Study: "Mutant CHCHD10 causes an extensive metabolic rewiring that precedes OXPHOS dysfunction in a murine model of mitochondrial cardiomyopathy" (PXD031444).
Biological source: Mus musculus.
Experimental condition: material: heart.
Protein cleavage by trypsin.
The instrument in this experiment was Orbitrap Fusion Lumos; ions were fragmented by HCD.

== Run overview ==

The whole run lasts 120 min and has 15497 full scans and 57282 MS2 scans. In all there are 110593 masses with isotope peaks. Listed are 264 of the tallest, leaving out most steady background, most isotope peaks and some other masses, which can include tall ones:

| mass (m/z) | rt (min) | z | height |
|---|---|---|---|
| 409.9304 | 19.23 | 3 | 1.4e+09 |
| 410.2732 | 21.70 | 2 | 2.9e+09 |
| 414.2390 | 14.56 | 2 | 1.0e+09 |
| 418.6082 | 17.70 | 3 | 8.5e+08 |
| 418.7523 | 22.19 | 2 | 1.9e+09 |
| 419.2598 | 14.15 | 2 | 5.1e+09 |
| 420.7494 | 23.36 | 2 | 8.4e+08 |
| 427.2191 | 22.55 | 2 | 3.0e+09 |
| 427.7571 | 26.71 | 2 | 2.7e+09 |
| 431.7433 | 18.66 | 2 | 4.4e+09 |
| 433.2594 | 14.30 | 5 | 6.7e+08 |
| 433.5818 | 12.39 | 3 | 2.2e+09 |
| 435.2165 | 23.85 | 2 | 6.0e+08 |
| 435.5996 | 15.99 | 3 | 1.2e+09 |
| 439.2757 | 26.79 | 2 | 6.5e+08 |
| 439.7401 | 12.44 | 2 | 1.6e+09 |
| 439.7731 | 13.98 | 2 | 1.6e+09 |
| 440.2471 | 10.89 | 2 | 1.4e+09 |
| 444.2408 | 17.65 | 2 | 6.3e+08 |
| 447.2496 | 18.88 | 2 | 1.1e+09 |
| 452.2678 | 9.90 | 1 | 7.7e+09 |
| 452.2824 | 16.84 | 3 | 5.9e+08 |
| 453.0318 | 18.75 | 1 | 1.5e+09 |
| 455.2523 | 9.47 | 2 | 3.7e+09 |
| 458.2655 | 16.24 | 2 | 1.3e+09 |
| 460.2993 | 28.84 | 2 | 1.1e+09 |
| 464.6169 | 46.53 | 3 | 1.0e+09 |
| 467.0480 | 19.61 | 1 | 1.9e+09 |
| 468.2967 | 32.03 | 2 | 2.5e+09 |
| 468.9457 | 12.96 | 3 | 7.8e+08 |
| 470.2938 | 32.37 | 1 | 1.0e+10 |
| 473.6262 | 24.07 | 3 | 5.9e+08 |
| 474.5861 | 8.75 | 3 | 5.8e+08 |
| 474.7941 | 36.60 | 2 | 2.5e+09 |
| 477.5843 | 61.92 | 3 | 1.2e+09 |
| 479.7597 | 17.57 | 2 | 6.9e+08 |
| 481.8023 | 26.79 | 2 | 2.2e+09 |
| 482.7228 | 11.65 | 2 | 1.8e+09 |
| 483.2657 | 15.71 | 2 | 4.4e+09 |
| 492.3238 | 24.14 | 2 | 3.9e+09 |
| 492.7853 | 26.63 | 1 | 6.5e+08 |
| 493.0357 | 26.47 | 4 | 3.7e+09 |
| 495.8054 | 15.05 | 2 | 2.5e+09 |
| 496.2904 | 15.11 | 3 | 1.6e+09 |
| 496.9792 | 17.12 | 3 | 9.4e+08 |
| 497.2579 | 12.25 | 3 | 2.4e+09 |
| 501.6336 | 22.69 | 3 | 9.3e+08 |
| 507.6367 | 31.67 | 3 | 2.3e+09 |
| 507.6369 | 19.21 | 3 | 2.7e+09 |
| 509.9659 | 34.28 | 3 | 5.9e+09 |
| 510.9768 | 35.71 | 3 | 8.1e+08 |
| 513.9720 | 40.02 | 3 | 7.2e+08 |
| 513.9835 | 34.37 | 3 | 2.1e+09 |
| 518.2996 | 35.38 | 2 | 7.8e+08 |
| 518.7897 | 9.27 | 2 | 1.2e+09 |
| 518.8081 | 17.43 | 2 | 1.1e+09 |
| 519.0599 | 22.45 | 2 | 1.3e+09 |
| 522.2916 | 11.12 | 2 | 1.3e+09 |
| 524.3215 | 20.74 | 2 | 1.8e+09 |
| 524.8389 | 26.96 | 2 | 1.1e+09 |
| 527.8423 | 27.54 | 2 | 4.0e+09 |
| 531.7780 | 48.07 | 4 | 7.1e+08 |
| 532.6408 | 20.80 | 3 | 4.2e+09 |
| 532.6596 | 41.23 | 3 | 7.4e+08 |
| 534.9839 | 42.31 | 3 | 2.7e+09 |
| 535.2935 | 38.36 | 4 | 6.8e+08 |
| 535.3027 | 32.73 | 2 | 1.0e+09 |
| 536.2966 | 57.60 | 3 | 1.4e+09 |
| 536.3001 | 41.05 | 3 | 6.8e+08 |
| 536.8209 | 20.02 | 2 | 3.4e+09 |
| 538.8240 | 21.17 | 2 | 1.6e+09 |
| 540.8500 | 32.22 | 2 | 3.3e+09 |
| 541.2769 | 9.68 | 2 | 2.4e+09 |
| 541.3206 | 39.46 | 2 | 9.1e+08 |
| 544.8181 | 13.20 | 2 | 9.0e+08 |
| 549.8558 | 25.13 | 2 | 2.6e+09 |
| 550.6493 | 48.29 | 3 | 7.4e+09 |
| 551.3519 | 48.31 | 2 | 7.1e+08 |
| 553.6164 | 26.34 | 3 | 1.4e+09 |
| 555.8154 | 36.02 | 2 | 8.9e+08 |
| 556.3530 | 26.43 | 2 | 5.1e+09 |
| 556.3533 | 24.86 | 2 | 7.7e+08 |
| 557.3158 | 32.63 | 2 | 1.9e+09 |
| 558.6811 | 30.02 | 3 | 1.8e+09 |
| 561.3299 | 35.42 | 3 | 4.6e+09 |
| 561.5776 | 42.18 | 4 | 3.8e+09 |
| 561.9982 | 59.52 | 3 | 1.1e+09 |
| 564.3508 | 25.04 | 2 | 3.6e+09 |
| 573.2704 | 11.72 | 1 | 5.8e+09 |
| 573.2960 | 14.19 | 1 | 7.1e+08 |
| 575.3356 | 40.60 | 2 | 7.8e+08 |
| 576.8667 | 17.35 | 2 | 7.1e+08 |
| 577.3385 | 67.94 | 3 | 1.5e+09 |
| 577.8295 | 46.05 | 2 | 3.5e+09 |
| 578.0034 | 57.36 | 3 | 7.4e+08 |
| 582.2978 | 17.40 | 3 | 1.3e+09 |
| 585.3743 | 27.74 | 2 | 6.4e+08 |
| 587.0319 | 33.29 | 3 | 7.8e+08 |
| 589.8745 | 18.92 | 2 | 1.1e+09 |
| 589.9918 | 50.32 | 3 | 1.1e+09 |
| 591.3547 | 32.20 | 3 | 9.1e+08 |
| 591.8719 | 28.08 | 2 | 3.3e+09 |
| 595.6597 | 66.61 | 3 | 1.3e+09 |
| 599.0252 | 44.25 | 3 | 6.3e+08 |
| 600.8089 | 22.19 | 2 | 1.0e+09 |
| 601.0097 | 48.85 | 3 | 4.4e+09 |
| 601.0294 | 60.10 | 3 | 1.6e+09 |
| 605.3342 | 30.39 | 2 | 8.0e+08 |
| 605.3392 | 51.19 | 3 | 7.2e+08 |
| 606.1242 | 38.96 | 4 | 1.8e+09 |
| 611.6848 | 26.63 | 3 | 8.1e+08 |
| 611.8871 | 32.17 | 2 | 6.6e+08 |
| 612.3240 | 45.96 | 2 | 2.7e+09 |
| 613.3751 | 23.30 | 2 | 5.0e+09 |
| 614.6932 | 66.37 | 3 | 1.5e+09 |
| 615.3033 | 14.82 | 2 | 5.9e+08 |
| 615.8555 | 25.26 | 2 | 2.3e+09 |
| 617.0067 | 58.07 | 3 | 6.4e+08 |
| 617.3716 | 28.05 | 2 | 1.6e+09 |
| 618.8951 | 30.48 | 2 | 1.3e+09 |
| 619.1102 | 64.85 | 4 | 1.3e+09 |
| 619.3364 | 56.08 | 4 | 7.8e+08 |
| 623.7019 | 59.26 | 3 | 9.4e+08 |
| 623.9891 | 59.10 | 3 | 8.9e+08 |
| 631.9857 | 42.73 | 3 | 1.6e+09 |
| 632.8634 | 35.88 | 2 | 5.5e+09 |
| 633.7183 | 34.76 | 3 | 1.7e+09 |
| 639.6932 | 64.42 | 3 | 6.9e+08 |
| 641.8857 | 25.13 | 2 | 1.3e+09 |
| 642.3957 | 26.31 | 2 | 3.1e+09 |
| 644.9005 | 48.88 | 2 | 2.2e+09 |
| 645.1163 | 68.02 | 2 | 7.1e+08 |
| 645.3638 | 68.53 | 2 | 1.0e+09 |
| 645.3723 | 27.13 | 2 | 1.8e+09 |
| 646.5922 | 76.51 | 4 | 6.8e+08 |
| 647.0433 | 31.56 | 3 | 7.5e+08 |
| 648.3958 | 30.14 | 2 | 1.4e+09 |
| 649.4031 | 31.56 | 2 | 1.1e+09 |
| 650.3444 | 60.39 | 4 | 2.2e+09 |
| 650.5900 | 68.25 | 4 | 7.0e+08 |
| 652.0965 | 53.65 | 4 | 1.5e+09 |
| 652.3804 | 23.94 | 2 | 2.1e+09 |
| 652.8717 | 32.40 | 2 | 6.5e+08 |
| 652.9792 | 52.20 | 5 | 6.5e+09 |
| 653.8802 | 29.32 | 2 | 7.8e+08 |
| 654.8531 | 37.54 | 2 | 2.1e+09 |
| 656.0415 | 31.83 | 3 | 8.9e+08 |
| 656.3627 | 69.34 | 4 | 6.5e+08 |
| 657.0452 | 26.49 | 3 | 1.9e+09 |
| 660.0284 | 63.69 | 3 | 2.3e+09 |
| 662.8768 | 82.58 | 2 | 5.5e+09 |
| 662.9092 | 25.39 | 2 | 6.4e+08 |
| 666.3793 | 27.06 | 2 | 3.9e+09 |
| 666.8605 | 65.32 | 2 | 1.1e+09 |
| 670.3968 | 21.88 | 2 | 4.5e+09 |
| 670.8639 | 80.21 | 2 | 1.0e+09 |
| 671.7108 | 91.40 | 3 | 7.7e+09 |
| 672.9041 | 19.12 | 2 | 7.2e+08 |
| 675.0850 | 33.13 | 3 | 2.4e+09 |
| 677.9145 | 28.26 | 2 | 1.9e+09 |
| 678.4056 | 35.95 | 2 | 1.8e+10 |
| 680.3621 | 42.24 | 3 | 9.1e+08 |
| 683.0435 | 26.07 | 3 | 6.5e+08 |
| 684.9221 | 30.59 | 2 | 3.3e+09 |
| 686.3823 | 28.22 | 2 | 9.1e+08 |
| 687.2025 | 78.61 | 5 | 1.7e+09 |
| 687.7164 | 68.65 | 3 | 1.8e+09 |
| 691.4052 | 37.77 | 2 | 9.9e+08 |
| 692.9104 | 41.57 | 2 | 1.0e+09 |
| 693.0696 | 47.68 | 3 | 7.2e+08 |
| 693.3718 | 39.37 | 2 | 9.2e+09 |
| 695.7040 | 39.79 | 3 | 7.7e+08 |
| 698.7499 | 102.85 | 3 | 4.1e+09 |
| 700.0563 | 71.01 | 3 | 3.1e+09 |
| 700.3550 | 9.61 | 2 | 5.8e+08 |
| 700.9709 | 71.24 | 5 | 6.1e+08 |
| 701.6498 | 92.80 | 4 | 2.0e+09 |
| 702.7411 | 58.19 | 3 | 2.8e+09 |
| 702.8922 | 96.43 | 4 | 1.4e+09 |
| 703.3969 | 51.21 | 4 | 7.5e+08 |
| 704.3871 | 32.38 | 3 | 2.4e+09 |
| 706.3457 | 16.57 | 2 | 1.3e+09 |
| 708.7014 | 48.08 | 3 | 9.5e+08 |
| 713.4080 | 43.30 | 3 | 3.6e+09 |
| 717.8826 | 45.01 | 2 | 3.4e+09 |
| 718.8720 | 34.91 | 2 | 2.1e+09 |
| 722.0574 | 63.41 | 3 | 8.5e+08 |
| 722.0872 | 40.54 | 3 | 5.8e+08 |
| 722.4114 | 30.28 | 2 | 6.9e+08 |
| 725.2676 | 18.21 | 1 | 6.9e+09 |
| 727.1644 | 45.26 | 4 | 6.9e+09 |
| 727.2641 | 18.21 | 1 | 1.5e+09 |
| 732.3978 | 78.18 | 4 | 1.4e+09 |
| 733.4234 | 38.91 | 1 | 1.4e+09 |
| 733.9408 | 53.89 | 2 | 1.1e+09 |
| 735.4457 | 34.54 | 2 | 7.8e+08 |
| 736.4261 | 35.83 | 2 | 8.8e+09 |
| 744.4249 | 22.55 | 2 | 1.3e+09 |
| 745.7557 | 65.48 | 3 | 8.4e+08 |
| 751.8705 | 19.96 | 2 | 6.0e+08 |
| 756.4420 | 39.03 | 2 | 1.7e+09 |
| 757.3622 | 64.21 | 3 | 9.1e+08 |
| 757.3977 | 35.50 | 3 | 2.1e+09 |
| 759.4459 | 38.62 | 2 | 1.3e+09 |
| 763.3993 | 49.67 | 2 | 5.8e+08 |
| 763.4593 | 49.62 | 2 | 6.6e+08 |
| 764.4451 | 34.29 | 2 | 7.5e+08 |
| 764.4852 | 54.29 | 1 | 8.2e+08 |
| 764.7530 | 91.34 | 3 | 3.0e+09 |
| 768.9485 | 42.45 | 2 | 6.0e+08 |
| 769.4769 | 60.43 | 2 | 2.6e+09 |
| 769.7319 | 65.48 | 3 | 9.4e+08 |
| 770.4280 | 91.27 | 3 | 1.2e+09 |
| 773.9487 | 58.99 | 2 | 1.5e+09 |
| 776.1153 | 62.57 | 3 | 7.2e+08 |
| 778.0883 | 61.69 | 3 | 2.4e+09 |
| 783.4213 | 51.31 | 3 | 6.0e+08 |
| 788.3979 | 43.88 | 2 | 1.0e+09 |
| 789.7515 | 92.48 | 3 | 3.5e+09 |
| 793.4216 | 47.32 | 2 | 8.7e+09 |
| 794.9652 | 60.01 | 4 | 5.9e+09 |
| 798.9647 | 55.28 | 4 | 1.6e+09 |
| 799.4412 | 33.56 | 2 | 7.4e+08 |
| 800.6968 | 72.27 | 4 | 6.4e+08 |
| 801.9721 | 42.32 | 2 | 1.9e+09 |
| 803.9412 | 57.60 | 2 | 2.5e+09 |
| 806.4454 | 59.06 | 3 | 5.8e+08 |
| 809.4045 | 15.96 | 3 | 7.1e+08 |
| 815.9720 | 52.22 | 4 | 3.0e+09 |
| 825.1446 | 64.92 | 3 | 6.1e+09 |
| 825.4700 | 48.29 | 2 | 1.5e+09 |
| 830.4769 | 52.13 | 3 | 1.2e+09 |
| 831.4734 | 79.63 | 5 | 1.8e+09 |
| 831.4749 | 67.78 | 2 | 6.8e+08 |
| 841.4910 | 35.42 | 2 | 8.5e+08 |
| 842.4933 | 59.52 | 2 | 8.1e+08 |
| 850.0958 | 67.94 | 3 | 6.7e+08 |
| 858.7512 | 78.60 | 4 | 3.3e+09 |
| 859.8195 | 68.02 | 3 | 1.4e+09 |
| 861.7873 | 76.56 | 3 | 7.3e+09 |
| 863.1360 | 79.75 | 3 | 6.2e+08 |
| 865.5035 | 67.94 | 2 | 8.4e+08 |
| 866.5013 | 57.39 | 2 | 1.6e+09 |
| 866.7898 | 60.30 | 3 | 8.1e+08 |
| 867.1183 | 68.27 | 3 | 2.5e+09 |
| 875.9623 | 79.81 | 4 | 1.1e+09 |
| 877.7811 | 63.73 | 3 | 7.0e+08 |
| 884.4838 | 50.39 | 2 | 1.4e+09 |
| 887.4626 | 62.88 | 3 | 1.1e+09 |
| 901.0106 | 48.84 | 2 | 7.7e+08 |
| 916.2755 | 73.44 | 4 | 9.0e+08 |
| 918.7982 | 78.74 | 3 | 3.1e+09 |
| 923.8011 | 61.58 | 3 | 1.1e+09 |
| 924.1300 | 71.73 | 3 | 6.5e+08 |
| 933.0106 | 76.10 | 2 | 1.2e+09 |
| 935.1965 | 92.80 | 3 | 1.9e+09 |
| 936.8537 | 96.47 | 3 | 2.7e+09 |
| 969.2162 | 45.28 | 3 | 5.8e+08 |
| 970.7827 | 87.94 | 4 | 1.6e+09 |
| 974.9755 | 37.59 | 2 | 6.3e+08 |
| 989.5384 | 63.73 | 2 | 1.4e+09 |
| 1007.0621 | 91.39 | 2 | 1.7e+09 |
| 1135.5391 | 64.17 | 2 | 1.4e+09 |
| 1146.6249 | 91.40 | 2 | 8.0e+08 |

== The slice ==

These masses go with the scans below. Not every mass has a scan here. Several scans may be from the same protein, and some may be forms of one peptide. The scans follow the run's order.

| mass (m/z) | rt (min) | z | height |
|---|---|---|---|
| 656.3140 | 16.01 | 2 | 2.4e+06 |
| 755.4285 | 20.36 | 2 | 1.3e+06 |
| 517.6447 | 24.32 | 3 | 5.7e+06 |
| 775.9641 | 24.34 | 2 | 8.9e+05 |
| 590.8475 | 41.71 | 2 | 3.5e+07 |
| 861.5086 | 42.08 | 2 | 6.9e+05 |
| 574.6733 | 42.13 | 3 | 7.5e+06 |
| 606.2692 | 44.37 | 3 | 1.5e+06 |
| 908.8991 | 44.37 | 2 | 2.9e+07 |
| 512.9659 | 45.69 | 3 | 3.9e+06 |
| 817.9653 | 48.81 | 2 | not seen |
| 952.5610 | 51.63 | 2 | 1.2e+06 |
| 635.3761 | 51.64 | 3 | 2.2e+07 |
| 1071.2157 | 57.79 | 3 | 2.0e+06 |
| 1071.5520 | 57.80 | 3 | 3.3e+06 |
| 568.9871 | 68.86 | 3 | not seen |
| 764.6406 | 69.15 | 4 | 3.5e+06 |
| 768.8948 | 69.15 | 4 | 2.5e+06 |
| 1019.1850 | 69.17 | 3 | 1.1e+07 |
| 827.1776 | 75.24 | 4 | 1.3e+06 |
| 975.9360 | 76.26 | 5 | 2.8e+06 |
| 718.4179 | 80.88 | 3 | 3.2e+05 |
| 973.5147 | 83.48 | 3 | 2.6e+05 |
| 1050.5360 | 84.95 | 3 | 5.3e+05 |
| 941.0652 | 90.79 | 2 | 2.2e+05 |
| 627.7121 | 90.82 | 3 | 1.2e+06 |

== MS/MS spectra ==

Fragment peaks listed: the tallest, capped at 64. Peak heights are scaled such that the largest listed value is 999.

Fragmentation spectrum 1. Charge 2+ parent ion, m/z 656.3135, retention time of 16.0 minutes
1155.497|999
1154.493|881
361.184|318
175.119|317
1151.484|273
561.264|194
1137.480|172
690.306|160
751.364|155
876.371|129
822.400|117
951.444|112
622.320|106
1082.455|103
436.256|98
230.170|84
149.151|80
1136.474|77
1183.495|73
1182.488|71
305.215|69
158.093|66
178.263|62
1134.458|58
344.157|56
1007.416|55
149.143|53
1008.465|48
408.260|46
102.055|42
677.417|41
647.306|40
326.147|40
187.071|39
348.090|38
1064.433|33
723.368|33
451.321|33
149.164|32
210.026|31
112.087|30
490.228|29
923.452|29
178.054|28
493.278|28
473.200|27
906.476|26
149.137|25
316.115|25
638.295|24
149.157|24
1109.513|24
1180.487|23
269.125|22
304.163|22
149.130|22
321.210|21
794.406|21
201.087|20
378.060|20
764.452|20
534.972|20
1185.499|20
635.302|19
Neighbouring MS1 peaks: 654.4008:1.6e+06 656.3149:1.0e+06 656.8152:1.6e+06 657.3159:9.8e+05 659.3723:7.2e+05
Peptide candidates:
- [TMTpro]-MGEEAEGER, probability 0.99
Ions assigned:
y_3 361.184
y_1 175.119
y_5 561.264
y_6 690.306
b_4 751.364
y_8 876.371
b_5 822.400
b_6 951.444
b_3 622.320
b_1 436.256
cleaved tag 305.215
y_1-NH3 158.093
y_3-NH3 344.157
b_7 1008.465
a_1 408.260
E immonium 102.055
precursor-H2O^2 647.306
a_4 723.368
R-NH3 immonium 112.087
y_4 490.228
a_6 923.452
b_2 493.278
y_4-NH3 473.200
GEE internal 316.115
y_2 304.163
a_5 794.406

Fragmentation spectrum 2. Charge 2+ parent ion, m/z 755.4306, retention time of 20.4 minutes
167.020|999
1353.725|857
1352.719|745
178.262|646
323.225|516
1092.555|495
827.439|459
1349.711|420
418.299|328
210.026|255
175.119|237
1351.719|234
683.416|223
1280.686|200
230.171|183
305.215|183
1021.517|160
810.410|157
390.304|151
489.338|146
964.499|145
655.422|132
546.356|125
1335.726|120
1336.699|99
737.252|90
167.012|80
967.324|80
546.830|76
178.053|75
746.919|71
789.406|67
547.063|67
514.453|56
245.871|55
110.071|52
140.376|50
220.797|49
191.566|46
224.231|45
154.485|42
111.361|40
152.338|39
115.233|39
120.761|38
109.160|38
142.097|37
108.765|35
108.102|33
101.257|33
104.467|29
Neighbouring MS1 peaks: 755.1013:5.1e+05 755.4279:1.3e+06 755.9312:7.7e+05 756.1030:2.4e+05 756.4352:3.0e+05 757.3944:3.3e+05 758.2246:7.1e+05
Peptide candidates:
- [TMTpro]-IAGHPLAQNER, probability 0.98
Ions assigned:
y_10 1092.555
y_7 827.439
b_1 418.299
y_1 175.119
b_4 683.416
cleaved tag 305.215
y_9 1021.517
y_7-NH3 810.410
a_1 390.304
b_2 489.338
y_8 964.499
a_4 655.422
b_3 546.356
b_10 1335.726
b_8^2 546.830
precursor-NH3^2 746.919
H immonium 110.071

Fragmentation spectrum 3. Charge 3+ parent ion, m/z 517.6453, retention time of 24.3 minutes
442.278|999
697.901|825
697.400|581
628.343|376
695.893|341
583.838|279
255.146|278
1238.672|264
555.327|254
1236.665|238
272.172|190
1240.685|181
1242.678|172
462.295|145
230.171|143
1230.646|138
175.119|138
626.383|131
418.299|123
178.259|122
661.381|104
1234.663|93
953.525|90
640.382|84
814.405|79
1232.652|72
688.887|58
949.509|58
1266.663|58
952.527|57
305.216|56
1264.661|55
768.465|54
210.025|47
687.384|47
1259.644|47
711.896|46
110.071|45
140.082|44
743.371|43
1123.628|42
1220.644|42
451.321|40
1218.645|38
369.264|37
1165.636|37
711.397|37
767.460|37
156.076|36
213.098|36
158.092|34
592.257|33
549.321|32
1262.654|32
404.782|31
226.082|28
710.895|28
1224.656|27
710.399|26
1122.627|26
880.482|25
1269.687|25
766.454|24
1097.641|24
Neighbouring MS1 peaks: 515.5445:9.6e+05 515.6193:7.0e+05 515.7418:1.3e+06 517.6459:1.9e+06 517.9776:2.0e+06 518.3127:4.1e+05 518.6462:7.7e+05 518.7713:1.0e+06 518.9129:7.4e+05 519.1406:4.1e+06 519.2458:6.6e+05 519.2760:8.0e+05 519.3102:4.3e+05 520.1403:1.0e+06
Peptide candidates:
- [TMTpro]-K[TMTpro]ADADGIPR, probability 0.99
Ions assigned:
y_4 442.278
y_6 628.343
b_6^2 583.838
y_2-NH3 255.146
b_5^2 555.327
y_2 272.172
b_3^2 462.295
y_1 175.119
b_7^2 640.382
y_8 814.405
cleaved tag 305.216
y_7 743.371
b_1^2 369.264
y_1-NH3 158.092
b_2^2 404.782

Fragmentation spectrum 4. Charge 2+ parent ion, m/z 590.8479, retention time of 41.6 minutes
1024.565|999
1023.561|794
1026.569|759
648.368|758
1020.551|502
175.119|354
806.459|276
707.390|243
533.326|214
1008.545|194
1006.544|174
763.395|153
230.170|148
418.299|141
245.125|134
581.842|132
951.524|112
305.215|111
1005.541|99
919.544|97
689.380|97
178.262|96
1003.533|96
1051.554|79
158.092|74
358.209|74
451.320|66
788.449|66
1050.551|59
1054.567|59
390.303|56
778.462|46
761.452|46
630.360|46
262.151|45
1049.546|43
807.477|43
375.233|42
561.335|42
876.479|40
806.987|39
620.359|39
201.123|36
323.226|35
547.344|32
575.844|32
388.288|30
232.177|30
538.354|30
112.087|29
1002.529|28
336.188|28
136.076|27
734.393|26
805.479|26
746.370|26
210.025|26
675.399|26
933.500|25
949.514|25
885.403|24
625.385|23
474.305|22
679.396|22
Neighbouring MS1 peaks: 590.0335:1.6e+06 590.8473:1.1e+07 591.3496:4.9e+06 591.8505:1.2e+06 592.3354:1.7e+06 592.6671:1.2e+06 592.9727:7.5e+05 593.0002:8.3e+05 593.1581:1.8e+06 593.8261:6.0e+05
Peptide candidates:
- [TMTpro]-IDSSVLSR, probability 0.99
Ions assigned:
y_6 648.368
y_1 175.119
b_5 806.459
b_4 707.390
b_2 533.326
y_7 763.395
b_1 418.299
y_2-NH3 245.125
precursor-H2O^2 581.842
cleaved tag 305.215
b_6 919.544
b_4-H2O 689.380
y_1-NH3 158.092
y_3-NH3 358.209
b_5-H2O 788.449
a_1 390.303
a_5 778.462
y_6-H2O 630.360
y_2 262.151
y_3 375.233
y_5 561.335
b_3 620.359
R-NH3 immonium 112.087
y_7-NH3 746.370
y_4 474.305
a_4 679.396

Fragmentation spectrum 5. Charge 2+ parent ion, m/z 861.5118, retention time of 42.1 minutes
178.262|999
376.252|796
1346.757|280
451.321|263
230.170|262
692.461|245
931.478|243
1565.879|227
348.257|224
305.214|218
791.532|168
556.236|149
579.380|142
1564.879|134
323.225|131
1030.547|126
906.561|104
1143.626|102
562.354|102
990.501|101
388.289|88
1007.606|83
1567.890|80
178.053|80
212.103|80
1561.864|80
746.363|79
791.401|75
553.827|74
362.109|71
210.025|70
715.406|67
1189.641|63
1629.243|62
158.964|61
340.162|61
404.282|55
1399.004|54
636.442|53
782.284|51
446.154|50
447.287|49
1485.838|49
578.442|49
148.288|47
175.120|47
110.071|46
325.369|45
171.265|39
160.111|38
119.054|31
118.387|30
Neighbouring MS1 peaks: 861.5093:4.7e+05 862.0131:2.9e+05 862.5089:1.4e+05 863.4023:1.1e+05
Peptide candidates:
- [TMTpro]-APNQTDVLQK[TMTpro], probability 0.99
Ions assigned:
b_1 376.252
y_9 1346.757
y_1 451.321
y_3 692.461
b_6 931.478
a_1 348.257
cleaved tag 305.214
y_4 791.532
PNQTD internal 556.236
y_2 579.380
b_7 1030.547
y_5 906.561
b_8 1143.626
y_2-NH3 562.354
y_6 1007.606
PN internal 212.103
b_4 715.406
PNQ internal 340.162

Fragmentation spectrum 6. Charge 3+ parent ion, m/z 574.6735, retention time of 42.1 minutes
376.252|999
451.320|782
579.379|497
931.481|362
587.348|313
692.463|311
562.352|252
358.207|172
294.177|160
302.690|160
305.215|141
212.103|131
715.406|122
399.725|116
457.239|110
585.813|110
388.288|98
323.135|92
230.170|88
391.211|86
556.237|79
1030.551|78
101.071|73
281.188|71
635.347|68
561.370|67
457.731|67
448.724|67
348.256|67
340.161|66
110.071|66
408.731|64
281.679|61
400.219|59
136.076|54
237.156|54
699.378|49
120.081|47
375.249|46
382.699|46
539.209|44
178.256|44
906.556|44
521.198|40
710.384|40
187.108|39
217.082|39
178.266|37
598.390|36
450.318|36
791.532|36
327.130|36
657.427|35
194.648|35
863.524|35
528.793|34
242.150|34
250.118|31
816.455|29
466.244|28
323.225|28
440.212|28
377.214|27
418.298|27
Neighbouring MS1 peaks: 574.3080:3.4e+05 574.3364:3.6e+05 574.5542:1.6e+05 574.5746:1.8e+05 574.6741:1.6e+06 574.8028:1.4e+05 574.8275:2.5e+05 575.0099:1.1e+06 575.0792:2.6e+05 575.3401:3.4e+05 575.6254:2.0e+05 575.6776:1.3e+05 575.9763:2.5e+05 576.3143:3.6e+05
The same neutral mass as scan 5, in a different charge state and at about the same time. The peaks in common include scan 5's b_4, b_6, b_7, y_1, y_2, y_3, y_4 and y_5.
Peptide candidates:
- [TMTpro]-APNQTDVLQK[TMTpro], probability 0.99
Ions assigned:
b_1 376.252
y_1 451.320
y_2 579.379
b_6 931.481
b_3 587.348
y_3 692.463
y_2-NH3 562.352
cleaved tag 305.215
PN internal 212.103
b_4 715.406
PNQTD internal 556.237
b_7 1030.551
Q immonium 101.071
y_2-H2O 561.370
a_1 348.256
PNQ internal 340.161
y_2-NH3^2 281.679
y_5 906.556
TD internal 217.082
y_4 791.532
LQ internal 242.150
b_5 816.455

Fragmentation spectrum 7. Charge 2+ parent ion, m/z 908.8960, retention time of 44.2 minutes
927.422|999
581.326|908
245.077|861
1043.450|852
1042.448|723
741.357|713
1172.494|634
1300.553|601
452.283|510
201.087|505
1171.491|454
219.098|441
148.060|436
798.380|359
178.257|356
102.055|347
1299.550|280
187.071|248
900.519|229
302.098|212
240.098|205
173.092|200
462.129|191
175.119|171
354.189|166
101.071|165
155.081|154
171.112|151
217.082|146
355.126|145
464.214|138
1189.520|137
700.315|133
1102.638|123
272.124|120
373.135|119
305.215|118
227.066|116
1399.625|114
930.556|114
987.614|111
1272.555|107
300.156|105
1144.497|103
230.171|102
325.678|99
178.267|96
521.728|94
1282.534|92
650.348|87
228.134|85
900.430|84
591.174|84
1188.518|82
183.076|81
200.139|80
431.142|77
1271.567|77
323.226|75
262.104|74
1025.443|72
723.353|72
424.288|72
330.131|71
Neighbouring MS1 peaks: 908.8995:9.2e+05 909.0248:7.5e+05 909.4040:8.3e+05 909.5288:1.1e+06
Peptide candidates:
- [TMTpro]-FEC[Carbamidomethyl]GEDEQVAEAE, probability 0.99
Ions assigned:
b_5 927.422
b_2 581.326
ED internal 245.077
b_6+i 1043.450
b_6 1042.448
b_3 741.357
b_7+i 1172.494
b_1 452.283
y_2-H2O 201.087
b_7 1171.491
y_2 219.098
y_1 148.060
b_4 798.380
E immonium 102.055
b_8 1299.550
GE internal 187.071
GED internal 302.098
C[Carbamidomethyl]GED internal 462.129
Q immonium 101.071
VA internal 171.112
ED-CO internal 217.082
DEQ-H2O internal 355.126
AEA internal 272.124
DEQ internal 373.135
cleaved tag 305.215
ED-H2O internal 227.066
VAE internal 300.156
b_8-NH3 1282.534
QV internal 228.134
QV-CO internal 200.139
GEDE internal 431.142
b_3-H2O 723.353
a_1 424.288
y_3-H2O 330.131

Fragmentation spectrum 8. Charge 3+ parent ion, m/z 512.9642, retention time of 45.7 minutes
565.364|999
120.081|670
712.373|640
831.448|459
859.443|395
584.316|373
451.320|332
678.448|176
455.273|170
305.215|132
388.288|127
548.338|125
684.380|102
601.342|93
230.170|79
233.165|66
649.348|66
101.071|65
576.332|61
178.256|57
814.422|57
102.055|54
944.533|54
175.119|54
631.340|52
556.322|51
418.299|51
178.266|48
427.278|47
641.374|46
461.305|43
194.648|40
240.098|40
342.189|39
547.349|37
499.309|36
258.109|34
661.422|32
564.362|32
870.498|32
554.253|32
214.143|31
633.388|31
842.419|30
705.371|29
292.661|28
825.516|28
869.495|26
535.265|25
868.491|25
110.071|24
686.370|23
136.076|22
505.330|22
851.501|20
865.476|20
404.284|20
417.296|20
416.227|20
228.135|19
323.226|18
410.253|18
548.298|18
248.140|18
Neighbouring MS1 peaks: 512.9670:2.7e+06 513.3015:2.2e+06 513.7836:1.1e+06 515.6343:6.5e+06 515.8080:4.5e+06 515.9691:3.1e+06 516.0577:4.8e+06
Peptide candidates:
- RQGLEQFINK[TMTpro], probability 0.99
Ions assigned:
y_2 565.364
F immonium 120.081
b_6 712.373
a_7 831.448
b_7 859.443
b_5 584.316
y_1 451.320
y_3 678.448
b_4 455.273
cleaved tag 305.215
y_2-NH3 548.338
a_6 684.380
Q immonium 101.071
E immonium 102.055
a_5 556.322
a_4 427.278
EQ-H2O internal 240.098
b_3 342.189
y_2-H2O 547.349
EQ internal 258.109
y_3-NH3 661.422
b_7-NH3 842.419
b_5^2 292.661
y_4 825.516
IN internal 228.135

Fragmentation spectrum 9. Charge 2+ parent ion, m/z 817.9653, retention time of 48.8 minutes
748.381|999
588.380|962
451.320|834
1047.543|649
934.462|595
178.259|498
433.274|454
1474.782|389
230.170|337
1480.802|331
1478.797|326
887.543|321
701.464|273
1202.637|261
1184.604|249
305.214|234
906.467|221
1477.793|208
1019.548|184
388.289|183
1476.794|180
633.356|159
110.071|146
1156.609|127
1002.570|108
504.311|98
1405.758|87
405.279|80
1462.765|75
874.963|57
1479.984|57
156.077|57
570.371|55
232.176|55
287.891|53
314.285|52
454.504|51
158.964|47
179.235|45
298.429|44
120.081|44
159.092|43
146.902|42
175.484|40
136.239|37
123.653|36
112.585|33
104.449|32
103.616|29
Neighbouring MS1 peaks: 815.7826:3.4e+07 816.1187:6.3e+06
Peptide candidates:
- [TMTpro]-QAEDWLHK[TMTpro], probability 0.99
Ions assigned:
b_4 748.381
y_2 588.380
y_1 451.320
b_6 1047.543
b_5 934.462
b_1 433.274
y_4 887.543
y_3 701.464
b_7 1184.604
cleaved tag 305.214
a_5 906.467
a_6 1019.548
b_3 633.356
H immonium 110.071
a_7 1156.609
y_5 1002.570
b_2 504.311
a_1 405.279
y_2-H2O 570.371
W immonium 159.092

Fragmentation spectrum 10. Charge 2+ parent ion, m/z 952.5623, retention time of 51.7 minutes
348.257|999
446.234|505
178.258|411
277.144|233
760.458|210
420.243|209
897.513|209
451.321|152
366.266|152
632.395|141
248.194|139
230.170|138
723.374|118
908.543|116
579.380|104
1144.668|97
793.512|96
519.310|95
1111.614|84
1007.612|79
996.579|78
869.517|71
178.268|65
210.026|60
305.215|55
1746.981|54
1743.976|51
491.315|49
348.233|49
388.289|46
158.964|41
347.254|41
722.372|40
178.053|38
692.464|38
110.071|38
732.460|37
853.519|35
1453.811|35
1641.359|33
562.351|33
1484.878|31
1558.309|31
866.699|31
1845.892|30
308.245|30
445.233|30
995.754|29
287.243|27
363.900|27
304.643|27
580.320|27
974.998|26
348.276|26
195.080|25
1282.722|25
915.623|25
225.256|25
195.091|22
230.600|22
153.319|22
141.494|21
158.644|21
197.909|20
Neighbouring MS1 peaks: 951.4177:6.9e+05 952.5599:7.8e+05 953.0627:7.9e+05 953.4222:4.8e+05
Peptide candidates:
- [TMTpro]-DVLQHVDTIQK[TMTpro], probability 0.99
Ions assigned:
b_4 760.458
b_1 420.243
b_5 897.513
y_1 451.321
b_3 632.395
y_5 908.543
y_2 579.380
y_7 1144.668
y_4 793.512
b_2 519.310
b_7 1111.614
y_6 1007.612
b_6 996.579
a_5 869.517
cleaved tag 305.215
a_2 491.315
y_3 692.464
H immonium 110.071
a_4 732.460
b_10 1453.811
y_2-NH3 562.351
y_10 1484.878

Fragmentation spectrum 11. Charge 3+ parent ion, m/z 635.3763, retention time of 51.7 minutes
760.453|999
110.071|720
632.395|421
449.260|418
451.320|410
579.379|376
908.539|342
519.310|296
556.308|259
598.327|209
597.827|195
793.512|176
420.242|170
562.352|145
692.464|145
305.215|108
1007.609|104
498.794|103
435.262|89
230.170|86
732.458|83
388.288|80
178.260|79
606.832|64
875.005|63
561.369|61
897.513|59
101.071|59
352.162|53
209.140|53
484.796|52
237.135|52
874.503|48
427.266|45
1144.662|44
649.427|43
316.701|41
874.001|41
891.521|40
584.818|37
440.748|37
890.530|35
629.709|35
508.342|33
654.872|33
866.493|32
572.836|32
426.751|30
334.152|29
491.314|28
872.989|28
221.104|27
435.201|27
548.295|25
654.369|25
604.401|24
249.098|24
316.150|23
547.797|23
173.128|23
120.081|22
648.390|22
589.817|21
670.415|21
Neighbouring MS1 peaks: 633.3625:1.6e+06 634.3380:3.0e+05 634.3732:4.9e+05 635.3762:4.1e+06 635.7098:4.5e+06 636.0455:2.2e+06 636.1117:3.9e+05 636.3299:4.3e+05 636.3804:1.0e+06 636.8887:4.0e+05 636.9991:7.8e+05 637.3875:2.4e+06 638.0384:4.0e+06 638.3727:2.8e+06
The same neutral mass as scan 10, in a different charge state and at about the same time. Shared peaks include that scan's b_5, y_1, y_2, y_3, y_4, y_5, y_6 and y_7.
Peptide candidates:
- [TMTpro]-DVLQHVDTIQK[TMTpro], probability 0.99
Ions assigned:
b_4 760.453
H immonium 110.071
b_3 632.395
b_5^2 449.260
y_1 451.320
y_2 579.379
y_5 908.539
b_2 519.310
b_7^2 556.308
b_8-H2O^2+i 598.327
b_8-H2O^2 597.827
y_4 793.512
b_1 420.242
y_2-NH3 562.352
y_3 692.464
cleaved tag 305.215
y_6 1007.609
b_6^2 498.794
a_4 732.458
b_8^2 606.832
y_2-H2O 561.369
b_5 897.513
Q immonium 101.071
HVD internal 352.162
HV-CO internal 209.140
HV internal 237.135
y_7 1144.662
b_5-NH3^2 440.748
y_5-H2O 890.530
b_9-H2O^2+i 654.872
y_7^2 572.836
a_2 491.314
b_7-NH3^2+i 548.295
b_9-H2O^2 654.369
a_3 604.401
VDT internal 316.150
b_7-NH3^2 547.797

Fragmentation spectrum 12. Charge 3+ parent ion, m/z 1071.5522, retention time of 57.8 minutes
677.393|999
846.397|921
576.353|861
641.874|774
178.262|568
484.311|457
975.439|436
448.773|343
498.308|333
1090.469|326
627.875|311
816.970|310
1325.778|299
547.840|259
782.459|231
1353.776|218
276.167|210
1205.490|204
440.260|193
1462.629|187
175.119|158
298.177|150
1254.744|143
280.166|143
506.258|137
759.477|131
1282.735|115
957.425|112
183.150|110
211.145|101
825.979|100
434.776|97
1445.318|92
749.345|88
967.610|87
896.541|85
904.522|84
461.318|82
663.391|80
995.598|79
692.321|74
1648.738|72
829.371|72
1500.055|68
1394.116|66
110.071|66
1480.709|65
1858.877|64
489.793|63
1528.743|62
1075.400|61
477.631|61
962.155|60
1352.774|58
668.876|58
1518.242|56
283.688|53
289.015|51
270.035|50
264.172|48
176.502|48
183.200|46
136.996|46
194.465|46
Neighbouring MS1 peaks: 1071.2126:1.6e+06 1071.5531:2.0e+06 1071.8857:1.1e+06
Peptide candidates:
- [TMTpro]-RLGQHVVGMAPLSVGSLDDEPGGETETR as its M+1 isotope, probability 0.99
Ions assigned:
b_10^2 677.393
y_8 846.397
b_8^2 576.353
b_9^2 641.874
y_9 975.439
b_5^2 448.773
b_6^2 498.308
y_10 1090.469
b_13-H2O^2 816.970
a_10 1325.778
b_7^2 547.840
b_12^2 782.459
b_10 1353.776
y_2 276.167
y_11 1205.490
b_5-NH3^2 440.260
y_14 1462.629
y_1 175.119
PLS internal 298.177
a_9 1254.744
PLS-H2O internal 280.166
y_4 506.258
b_4 759.477
b_9 1282.735
y_9-H2O 957.425
PL-CO internal 183.150
PL internal 211.145
b_13^2 825.979
y_7 749.345
a_6 967.610
b_5 896.541
b_1 461.318
b_6 995.598
y_6 692.321
y_16 1648.738
y_8-NH3 829.371
H immonium 110.071
y_18 1858.877
b_6-NH3^2 489.793
b_10-NH3^2 668.876

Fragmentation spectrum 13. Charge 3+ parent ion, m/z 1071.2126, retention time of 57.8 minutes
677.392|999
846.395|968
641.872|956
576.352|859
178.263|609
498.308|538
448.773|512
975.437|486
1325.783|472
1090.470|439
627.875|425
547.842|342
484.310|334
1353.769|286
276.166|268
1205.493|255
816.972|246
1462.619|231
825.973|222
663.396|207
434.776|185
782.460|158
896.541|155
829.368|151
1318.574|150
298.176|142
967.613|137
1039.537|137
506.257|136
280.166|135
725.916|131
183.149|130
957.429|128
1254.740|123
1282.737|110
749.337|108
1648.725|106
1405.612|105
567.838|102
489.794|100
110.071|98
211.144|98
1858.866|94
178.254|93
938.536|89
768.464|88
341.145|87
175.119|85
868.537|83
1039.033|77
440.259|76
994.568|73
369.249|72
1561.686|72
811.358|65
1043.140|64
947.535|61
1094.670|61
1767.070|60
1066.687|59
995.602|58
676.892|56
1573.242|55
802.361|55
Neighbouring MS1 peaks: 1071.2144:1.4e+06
Peptide candidates:
- [TMTpro]-RLGQHVVGMAPLSVGSLDDEPGGETETR, probability 0.90
Ions assigned:
b_10^2 677.392
y_8 846.395
b_9^2 641.872
b_8^2 576.352
b_6^2 498.308
b_5^2 448.773
y_9 975.437
a_10 1325.783
y_10 1090.470
b_7^2 547.842
b_10 1353.769
y_2 276.166
y_11 1205.493
b_13-H2O^2 816.972
y_14 1462.619
b_13^2 825.973
b_12^2 782.460
b_5 896.541
y_8-NH3 829.368
y_12 1318.574
PLS internal 298.176
a_6 967.613
y_4 506.257
PLS-H2O internal 280.166
b_11^2 725.916
PL-CO internal 183.149
y_9-H2O 957.429
a_9 1254.740
b_9 1282.737
y_7 749.337
y_16 1648.725
y_13 1405.612
b_8-NH3^2 567.838
b_6-NH3^2 489.794
H immonium 110.071
PL internal 211.144
y_18 1858.866
b_16-H2O^2 938.536
EPGG internal 341.145
y_1 175.119
a_5 868.537
b_5-NH3^2 440.259
y_15 1561.686
b_16^2 947.535
b_7 1094.670
a_7 1066.687
b_6 995.602

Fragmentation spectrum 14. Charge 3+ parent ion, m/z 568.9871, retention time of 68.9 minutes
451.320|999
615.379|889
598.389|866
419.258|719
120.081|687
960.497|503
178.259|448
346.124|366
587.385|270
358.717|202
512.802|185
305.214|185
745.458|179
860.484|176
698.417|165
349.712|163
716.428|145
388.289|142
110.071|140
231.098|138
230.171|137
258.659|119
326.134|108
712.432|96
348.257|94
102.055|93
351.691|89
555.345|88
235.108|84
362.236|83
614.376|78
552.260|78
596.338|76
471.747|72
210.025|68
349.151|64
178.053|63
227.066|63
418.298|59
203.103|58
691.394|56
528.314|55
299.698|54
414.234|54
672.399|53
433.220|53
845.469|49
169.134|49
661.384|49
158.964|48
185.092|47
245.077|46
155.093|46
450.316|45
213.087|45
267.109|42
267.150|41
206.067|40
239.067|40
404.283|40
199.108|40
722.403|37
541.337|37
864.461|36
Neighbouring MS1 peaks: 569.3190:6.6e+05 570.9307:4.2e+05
Peptide candidates:
- [TMTpro]-GGPVTEDFFK[TMTpro], probability 0.99
Ions assigned:
y_1 451.320
b_4 615.379
y_2 598.389
b_2 419.258
F immonium 120.081
b_7 960.497
TED internal 346.124
a_4 587.385
cleaved tag 305.214
y_3 745.458
y_4 860.484
b_5-H2O 698.417
b_5 716.428
TE internal 231.098
E immonium 102.055
b_1 362.236
ED-H2O internal 227.066
TE-CO internal 203.103
y_2^2 299.698
b_6 845.469
ED internal 245.077
TE-H2O internal 213.087

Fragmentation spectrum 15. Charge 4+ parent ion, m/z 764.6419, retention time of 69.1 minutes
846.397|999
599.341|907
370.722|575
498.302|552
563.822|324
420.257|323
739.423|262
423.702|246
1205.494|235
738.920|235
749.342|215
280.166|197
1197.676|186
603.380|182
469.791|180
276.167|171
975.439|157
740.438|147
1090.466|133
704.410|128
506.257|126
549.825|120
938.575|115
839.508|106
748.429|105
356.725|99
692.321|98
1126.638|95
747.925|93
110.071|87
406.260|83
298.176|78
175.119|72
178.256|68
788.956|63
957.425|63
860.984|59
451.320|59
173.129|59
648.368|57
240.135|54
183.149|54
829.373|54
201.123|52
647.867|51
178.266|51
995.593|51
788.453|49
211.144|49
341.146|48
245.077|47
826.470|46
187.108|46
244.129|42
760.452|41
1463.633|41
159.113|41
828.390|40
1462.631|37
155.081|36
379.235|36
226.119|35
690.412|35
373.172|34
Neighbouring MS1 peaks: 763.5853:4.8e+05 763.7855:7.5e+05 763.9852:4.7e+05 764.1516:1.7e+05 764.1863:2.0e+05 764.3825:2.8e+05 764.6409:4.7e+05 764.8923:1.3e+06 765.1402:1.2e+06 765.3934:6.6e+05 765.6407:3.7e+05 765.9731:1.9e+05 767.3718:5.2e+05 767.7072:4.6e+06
Against scan 13, the neutral mass is about 156.08 Da lighter. The peaks in common include that scan's y_2, y_4, y_7, y_8, y_9, y_10, y_11 and y_14. Moved by the same mass, divided by the ion's charge: scan 13's b_6 to 839.508 (b_5 here), b_7 to 938.575 (b_6 here), b_7^2 to 469.791 (b_6^2 here), b_8^2 to 498.302 (b_7^2 here), b_9 to 1126.638 (b_8 here).
Peptide candidates:
- [TMTpro]-LGQHVVGMAPLSVGSLDDEPGGETETR, probability 0.99
Ions assigned:
y_8 846.397
b_9^2 599.341
b_4^2 370.722
b_7^2 498.302
b_8^2 563.822
b_5^2 420.257
b_12-H2O^2+i 739.423
y_8^2 423.702
y_11 1205.494
b_12-H2O^2 738.920
y_7 749.342
PLS-H2O internal 280.166
b_9 1197.676
b_3 603.380
b_6^2 469.791
y_2 276.167
y_9 975.439
b_4 740.438
y_10 1090.466
b_11^2 704.410
y_4 506.257
b_6 938.575
b_5 839.508
b_12^2+i 748.429
y_6 692.321
b_8 1126.638
b_12^2 747.925
H immonium 110.071
PLS internal 298.176
y_1 175.119
b_13-H2O^2+i 788.956
y_9-H2O 957.425
LS-CO internal 173.129
b_10^2+i 648.368
PL-CO internal 183.149
y_8-NH3 829.373
LS internal 201.123
b_10^2 647.867
b_7 995.593
b_13-H2O^2 788.453
PL internal 211.144
EPGG internal 341.146
DE internal 245.077
SV internal 187.108
SVG internal 244.129
y_14+i 1463.633
SV-CO internal 159.113
y_8-H2O 828.390
y_14 1462.631
PG internal 155.081
SVG-H2O internal 226.119
GSLD internal 373.172

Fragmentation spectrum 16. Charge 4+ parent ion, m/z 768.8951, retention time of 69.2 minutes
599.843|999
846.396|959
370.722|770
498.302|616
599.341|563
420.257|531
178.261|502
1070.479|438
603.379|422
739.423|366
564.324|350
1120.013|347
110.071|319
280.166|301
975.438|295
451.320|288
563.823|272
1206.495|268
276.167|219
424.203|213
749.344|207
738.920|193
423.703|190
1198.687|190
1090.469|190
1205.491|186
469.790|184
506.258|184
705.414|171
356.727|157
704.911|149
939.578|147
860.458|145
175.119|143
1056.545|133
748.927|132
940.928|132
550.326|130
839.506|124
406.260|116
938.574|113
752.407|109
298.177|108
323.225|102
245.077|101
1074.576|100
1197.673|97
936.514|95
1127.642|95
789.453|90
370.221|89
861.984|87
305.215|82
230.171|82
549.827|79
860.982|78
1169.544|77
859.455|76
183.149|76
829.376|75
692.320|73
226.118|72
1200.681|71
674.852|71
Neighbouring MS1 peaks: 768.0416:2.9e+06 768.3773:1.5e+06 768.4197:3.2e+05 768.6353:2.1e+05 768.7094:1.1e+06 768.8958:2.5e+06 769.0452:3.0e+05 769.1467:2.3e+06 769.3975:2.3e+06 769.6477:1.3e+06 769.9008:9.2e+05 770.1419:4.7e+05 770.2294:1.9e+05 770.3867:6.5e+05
Peptide candidates:
- [TMTpro]-LGQHVVGMAP[Oxidation]LSVGSLDDEPGGETETR as its M+1 isotope, probability 0.90
Ions assigned:
b_9^2+i 599.843
y_8 846.396
b_4^2 370.722
b_7^2 498.302
b_9^2 599.341
b_5^2 420.257
b_3 603.379
b_8^2+i 564.324
H immonium 110.071
y_9 975.438
b_8^2 563.823
y_11+i 1206.495
y_2 276.167
y_8^2+i 424.203
y_7 749.344
y_8^2 423.703
y_10 1090.469
y_11 1205.491
b_6^2 469.790
y_4 506.258
b_6+i 939.578
y_1 175.119
b_5 839.506
b_6 938.574
AP[Oxidation]L internal 298.177
DE internal 245.077
b_9 1197.673
cleaved tag 305.215
y_8-NH3 829.376
y_6 692.320

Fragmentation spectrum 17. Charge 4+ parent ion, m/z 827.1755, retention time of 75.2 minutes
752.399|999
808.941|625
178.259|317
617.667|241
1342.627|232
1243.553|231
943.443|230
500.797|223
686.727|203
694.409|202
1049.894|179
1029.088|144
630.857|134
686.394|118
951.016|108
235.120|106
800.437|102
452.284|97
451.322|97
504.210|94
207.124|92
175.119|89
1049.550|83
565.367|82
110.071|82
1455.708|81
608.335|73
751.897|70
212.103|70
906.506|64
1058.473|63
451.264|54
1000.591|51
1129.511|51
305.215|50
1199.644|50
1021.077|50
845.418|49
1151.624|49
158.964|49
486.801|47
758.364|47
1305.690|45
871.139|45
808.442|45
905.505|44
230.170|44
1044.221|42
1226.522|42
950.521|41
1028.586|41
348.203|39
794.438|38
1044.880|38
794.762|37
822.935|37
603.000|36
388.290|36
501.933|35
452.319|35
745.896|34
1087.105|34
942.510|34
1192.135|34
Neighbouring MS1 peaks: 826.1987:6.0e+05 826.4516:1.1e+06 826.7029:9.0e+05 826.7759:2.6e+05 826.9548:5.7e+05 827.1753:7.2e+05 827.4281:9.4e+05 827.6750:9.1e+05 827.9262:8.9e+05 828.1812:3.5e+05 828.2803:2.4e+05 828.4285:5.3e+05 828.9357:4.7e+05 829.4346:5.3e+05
Peptide candidates:
- [TMTpro]-RTPQNVPYQDLPHLVNADGQYLFC[Carbamidomethyl]R, probability 0.99
Ions assigned:
b_10^2 752.399
b_11^2 808.941
b_13^3 617.667
y_11 1342.627
y_10 1243.553
y_7 943.443
b_6^2 500.797
b_8^2 630.857
PH internal 235.120
PYQD internal 504.210
PH-CO internal 207.124
y_1 175.119
H immonium 110.071
y_12 1455.708
y_8 1058.473
b_5^2 451.264
b_6 1000.591
y_9 1129.511
cleaved tag 305.215
y_14^2 845.418
y_5 758.364
y_10-NH3 1226.522
LPH internal 348.203

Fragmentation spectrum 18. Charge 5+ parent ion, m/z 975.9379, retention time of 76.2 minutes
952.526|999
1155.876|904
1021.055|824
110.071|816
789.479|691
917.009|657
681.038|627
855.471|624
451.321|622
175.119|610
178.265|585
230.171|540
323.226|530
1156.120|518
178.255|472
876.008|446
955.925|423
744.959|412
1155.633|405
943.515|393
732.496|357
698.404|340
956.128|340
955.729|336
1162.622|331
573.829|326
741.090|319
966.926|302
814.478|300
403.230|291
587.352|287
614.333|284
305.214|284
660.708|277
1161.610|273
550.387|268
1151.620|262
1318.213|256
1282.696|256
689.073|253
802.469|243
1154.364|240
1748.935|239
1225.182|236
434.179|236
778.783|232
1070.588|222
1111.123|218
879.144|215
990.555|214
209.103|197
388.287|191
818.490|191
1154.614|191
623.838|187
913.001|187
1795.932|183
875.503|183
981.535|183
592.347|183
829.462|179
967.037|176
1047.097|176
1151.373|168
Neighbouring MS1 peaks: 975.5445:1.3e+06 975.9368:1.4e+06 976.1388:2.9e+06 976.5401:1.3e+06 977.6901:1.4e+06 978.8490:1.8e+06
Peptide candidates: unassigned

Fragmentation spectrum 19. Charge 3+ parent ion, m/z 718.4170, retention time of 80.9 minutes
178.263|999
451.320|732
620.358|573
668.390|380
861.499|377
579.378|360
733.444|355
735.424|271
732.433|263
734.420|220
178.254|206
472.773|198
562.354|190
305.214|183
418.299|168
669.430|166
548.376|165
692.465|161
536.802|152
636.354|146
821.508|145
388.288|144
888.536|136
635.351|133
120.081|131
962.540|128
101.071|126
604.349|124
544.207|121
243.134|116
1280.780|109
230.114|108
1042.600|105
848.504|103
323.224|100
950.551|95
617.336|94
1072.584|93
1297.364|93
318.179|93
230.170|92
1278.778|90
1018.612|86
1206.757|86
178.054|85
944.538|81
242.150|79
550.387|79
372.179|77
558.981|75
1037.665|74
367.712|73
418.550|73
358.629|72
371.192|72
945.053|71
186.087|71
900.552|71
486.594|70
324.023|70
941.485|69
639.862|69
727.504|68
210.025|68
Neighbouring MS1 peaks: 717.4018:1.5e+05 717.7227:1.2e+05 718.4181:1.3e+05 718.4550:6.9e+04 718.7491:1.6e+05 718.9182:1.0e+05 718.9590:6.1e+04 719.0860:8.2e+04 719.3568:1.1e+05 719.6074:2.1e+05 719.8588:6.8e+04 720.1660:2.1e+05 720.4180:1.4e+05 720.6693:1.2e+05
Peptide candidates:
- [TMTpro]-VTDLQTQLEELQK[TMTpro], probability 0.99
Ions assigned:
y_1 451.320
b_3 620.358
b_5 861.499
y_2 579.378
b_4 733.444
y_2-NH3 562.354
cleaved tag 305.214
y_3 692.465
y_4 821.508
b_6 962.540
Q immonium 101.071
y_5 950.551
b_7-H2O 1072.584
b_6-H2O 944.538
LEE internal 372.179
QLE internal 371.192

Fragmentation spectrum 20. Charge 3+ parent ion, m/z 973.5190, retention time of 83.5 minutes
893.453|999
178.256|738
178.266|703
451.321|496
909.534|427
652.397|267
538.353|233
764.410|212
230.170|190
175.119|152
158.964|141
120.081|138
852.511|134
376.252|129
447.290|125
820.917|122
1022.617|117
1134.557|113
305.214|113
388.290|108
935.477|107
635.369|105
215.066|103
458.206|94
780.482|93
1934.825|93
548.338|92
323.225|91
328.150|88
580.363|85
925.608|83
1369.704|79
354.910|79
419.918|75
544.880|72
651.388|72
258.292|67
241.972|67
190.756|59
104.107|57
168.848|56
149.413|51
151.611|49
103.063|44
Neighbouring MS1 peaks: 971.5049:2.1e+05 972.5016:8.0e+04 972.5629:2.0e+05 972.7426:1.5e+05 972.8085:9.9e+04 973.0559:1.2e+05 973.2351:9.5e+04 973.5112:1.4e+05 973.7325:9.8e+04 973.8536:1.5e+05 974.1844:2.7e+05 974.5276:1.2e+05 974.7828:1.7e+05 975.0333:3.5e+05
Peptide candidates:
- [TMTpro]-AATSEEPSGFSVDSNLLGSLNSK[TMTpro], probability 0.99
Ions assigned:
b_6 893.453
y_1 451.321
y_6 909.534
y_3 652.397
y_2 538.353
b_5 764.410
F immonium 120.081
y_5 852.511
b_1 376.252
b_2 447.290
y_7 1022.617
b_9 1134.557
cleaved tag 305.214
b_4 635.369
b_3 548.338

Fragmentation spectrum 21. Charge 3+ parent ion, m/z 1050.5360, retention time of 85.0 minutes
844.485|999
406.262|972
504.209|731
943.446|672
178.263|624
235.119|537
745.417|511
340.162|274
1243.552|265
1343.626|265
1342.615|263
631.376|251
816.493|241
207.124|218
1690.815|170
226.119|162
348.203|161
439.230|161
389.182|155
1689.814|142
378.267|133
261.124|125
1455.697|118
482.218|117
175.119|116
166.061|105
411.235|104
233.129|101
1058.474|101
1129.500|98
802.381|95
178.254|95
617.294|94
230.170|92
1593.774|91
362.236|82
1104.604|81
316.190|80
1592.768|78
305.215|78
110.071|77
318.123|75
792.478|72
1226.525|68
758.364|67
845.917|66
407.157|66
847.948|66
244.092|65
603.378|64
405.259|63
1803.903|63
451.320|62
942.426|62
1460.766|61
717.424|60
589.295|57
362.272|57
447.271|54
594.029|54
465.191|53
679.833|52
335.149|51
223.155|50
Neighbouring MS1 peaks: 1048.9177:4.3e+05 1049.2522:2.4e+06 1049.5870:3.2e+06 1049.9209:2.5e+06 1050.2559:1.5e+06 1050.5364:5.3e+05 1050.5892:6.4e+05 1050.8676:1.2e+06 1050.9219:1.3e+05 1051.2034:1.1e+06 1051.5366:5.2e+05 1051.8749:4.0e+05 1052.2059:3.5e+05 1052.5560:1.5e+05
Compared with scan 17, this peptide measures about 156.09 Da lighter. The peaks in common include that scan's y_1, y_5, y_7, y_8, y_9, y_10, y_11 and y_12. Moved by the same mass: scan 17's b_6 to 844.485 (b_5 here).
Peptide candidates:
- [TMTpro]-TPQNVPYQDLPHLVNADGQYLFC[Carbamidomethyl]R, probability 0.99
Ions assigned:
b_5 844.485
b_1 406.262
PYQD internal 504.209
y_7 943.446
PH internal 235.119
b_4 745.417
PQN internal 340.162
y_10 1243.552
y_11+i 1343.626
y_11 1342.615
b_3 631.376
a_5 816.493
PH-CO internal 207.124
y_14+i 1690.815
PQ internal 226.119
LPH internal 348.203
PQNV internal 439.230
PYQ internal 389.182
y_14 1689.814
a_1 378.267
PY internal 261.124
y_12 1455.697
y_3 482.218
y_1 175.119
PY-CO internal 233.129
y_8 1058.474
y_9 1129.500
PYQDL internal 617.294
y_13+i 1593.774
b_7 1104.604
y_13 1592.768
cleaved tag 305.215
H immonium 110.071
y_2-NH3 318.123
y_10-NH3 1226.525
y_5 758.364
YQD internal 407.157
b_12^2 847.948
QD internal 244.092
a_3 603.378
b_10 1460.766
a_4 717.424
PHLV internal 447.271
y_3-NH3 465.191
y_2 335.149

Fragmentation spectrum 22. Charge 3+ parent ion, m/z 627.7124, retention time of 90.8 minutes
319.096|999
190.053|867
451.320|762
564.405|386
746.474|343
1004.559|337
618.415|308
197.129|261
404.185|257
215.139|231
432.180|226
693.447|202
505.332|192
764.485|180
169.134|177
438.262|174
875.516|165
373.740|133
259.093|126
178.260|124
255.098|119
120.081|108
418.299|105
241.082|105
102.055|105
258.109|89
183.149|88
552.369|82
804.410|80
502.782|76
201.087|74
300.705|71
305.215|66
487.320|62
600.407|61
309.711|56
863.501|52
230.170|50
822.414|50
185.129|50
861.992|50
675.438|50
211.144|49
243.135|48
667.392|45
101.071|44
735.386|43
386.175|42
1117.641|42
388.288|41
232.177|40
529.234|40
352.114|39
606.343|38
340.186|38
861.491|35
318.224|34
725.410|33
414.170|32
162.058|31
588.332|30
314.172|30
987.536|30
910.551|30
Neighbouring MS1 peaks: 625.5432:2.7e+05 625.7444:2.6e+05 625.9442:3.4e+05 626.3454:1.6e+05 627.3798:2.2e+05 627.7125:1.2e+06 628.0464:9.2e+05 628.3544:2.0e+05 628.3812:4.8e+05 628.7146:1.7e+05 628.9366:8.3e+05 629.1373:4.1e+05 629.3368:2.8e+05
Peptide candidates:
- [TMTpro]-LSLQEELAELK[TMTpro], probability 0.99
Ions assigned:
y_1 451.320
y_2 564.405
b_4 746.474
b_6 1004.559
b_3 618.415
y_3 693.447
b_2 505.332
y_4 764.485
b_5 875.516
y_4-H2O^2 373.740
b_1 418.299
E immonium 102.055
cleaved tag 305.215
b_2-H2O 487.320
b_3-H2O 600.407
y_3-H2O 675.438
Q immonium 101.071
b_7 1117.641
ELA internal 314.172
b_6-NH3 987.536

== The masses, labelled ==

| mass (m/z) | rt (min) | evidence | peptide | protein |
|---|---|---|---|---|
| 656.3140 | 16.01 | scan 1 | [TMTpro]-MGEEAEGER | Ifit3 |
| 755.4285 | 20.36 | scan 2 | [TMTpro]-IAGHPLAQNER | Snx12 |
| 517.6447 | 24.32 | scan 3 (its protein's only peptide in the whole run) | [TMTpro]-K[TMTpro]ADADGIPR | Mtrfr (rests on one peptide) |
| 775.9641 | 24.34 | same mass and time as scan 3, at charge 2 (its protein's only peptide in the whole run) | [TMTpro]-K[TMTpro]ADADGIPR | Mtrfr (rests on one peptide) |
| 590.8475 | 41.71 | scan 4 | [TMTpro]-IDSSVLSR | Mgll |
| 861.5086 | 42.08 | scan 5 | [TMTpro]-APNQTDVLQK[TMTpro] | Ifit3 |
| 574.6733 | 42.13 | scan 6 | [TMTpro]-APNQTDVLQK[TMTpro] | Ifit3 |
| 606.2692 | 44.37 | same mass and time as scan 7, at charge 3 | [TMTpro]-FEC[Carbamidomethyl]GEDEQVAEAE | Tsfm |
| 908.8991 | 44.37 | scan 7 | [TMTpro]-FEC[Carbamidomethyl]GEDEQVAEAE | Tsfm |
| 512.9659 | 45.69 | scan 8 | RQGLEQFINK[TMTpro] | Snx12 |
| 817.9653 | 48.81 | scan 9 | [TMTpro]-QAEDWLHK[TMTpro] | Tsfm |
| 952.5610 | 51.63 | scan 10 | [TMTpro]-DVLQHVDTIQK[TMTpro] | Mgll |
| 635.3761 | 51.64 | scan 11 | [TMTpro]-DVLQHVDTIQK[TMTpro] | Mgll |
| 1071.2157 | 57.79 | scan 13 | [TMTpro]-RLGQHVVGMAPLSVGSLDDEPGGETETR | Tsfm |
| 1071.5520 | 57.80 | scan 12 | [TMTpro]-RLGQHVVGMAPLSVGSLDDEPGGETETR as its M+1 isotope | Tsfm |
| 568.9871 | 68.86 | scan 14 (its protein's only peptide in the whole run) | [TMTpro]-GGPVTEDFFK[TMTpro] | Cog6 (rests on one peptide) |
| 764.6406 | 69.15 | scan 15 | [TMTpro]-LGQHVVGMAPLSVGSLDDEPGGETETR | Tsfm |
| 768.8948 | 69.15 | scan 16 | [TMTpro]-LGQHVVGMAP[Oxidation]LSVGSLDDEPGGETETR as its M+1 isotope | Tsfm |
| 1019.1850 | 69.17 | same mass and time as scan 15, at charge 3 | [TMTpro]-LGQHVVGMAPLSVGSLDDEPGGETETR | Tsfm |
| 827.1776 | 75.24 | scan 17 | [TMTpro]-RTPQNVPYQDLPHLVNADGQYLFC[Carbamidomethyl]R | Mgll |
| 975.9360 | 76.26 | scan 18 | not assigned | - |
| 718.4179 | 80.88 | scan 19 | [TMTpro]-VTDLQTQLEELQK[TMTpro] | Golga4 |
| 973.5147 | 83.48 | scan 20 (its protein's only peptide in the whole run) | [TMTpro]-AATSEEPSGFSVDSNLLGSLNSK[TMTpro] | Arhgef17 (rests on one peptide) |
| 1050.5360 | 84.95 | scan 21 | [TMTpro]-TPQNVPYQDLPHLVNADGQYLFC[Carbamidomethyl]R | Mgll |
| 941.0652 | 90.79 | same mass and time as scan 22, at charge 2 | [TMTpro]-LSLQEELAELK[TMTpro] | Golga4 |
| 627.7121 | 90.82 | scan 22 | [TMTpro]-LSLQEELAELK[TMTpro] | Golga4 |

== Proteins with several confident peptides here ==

- Scans 1, 5 and 6: 2 peptides of Interferon-induced protein with tetratricopeptide repeats 3 (Ifit3, Q64345). These scans cover residues 220-228 and 237-246 of its 403 residues.
- Scans 2 and 8: 2 peptides of Sorting nexin-12 (Snx12, O70493). These scans cover residues 119-139 of its 165 residues.
- Scans 4, 10, 11, 17 and 21: 4 peptides of Monoglyceride lipase (Mgll, O35678). These scans cover residues 9-33, 99-109 and 179-186 of its 303 residues.
- Scans 7, 9, 12, 13, 15 and 16: 4 peptides of Elongation factor Ts, mitochondrial (Tsfm, Q9CZR8). These scans cover residues 76-83, 254-281 and 312-324 of its 324 residues.
- Scans 19 and 22: 2 peptides of Golgin subfamily A member 4 (Golga4, Q91VW5). These scans cover residues 1166-1176 and 2085-2097 of its 2238 residues.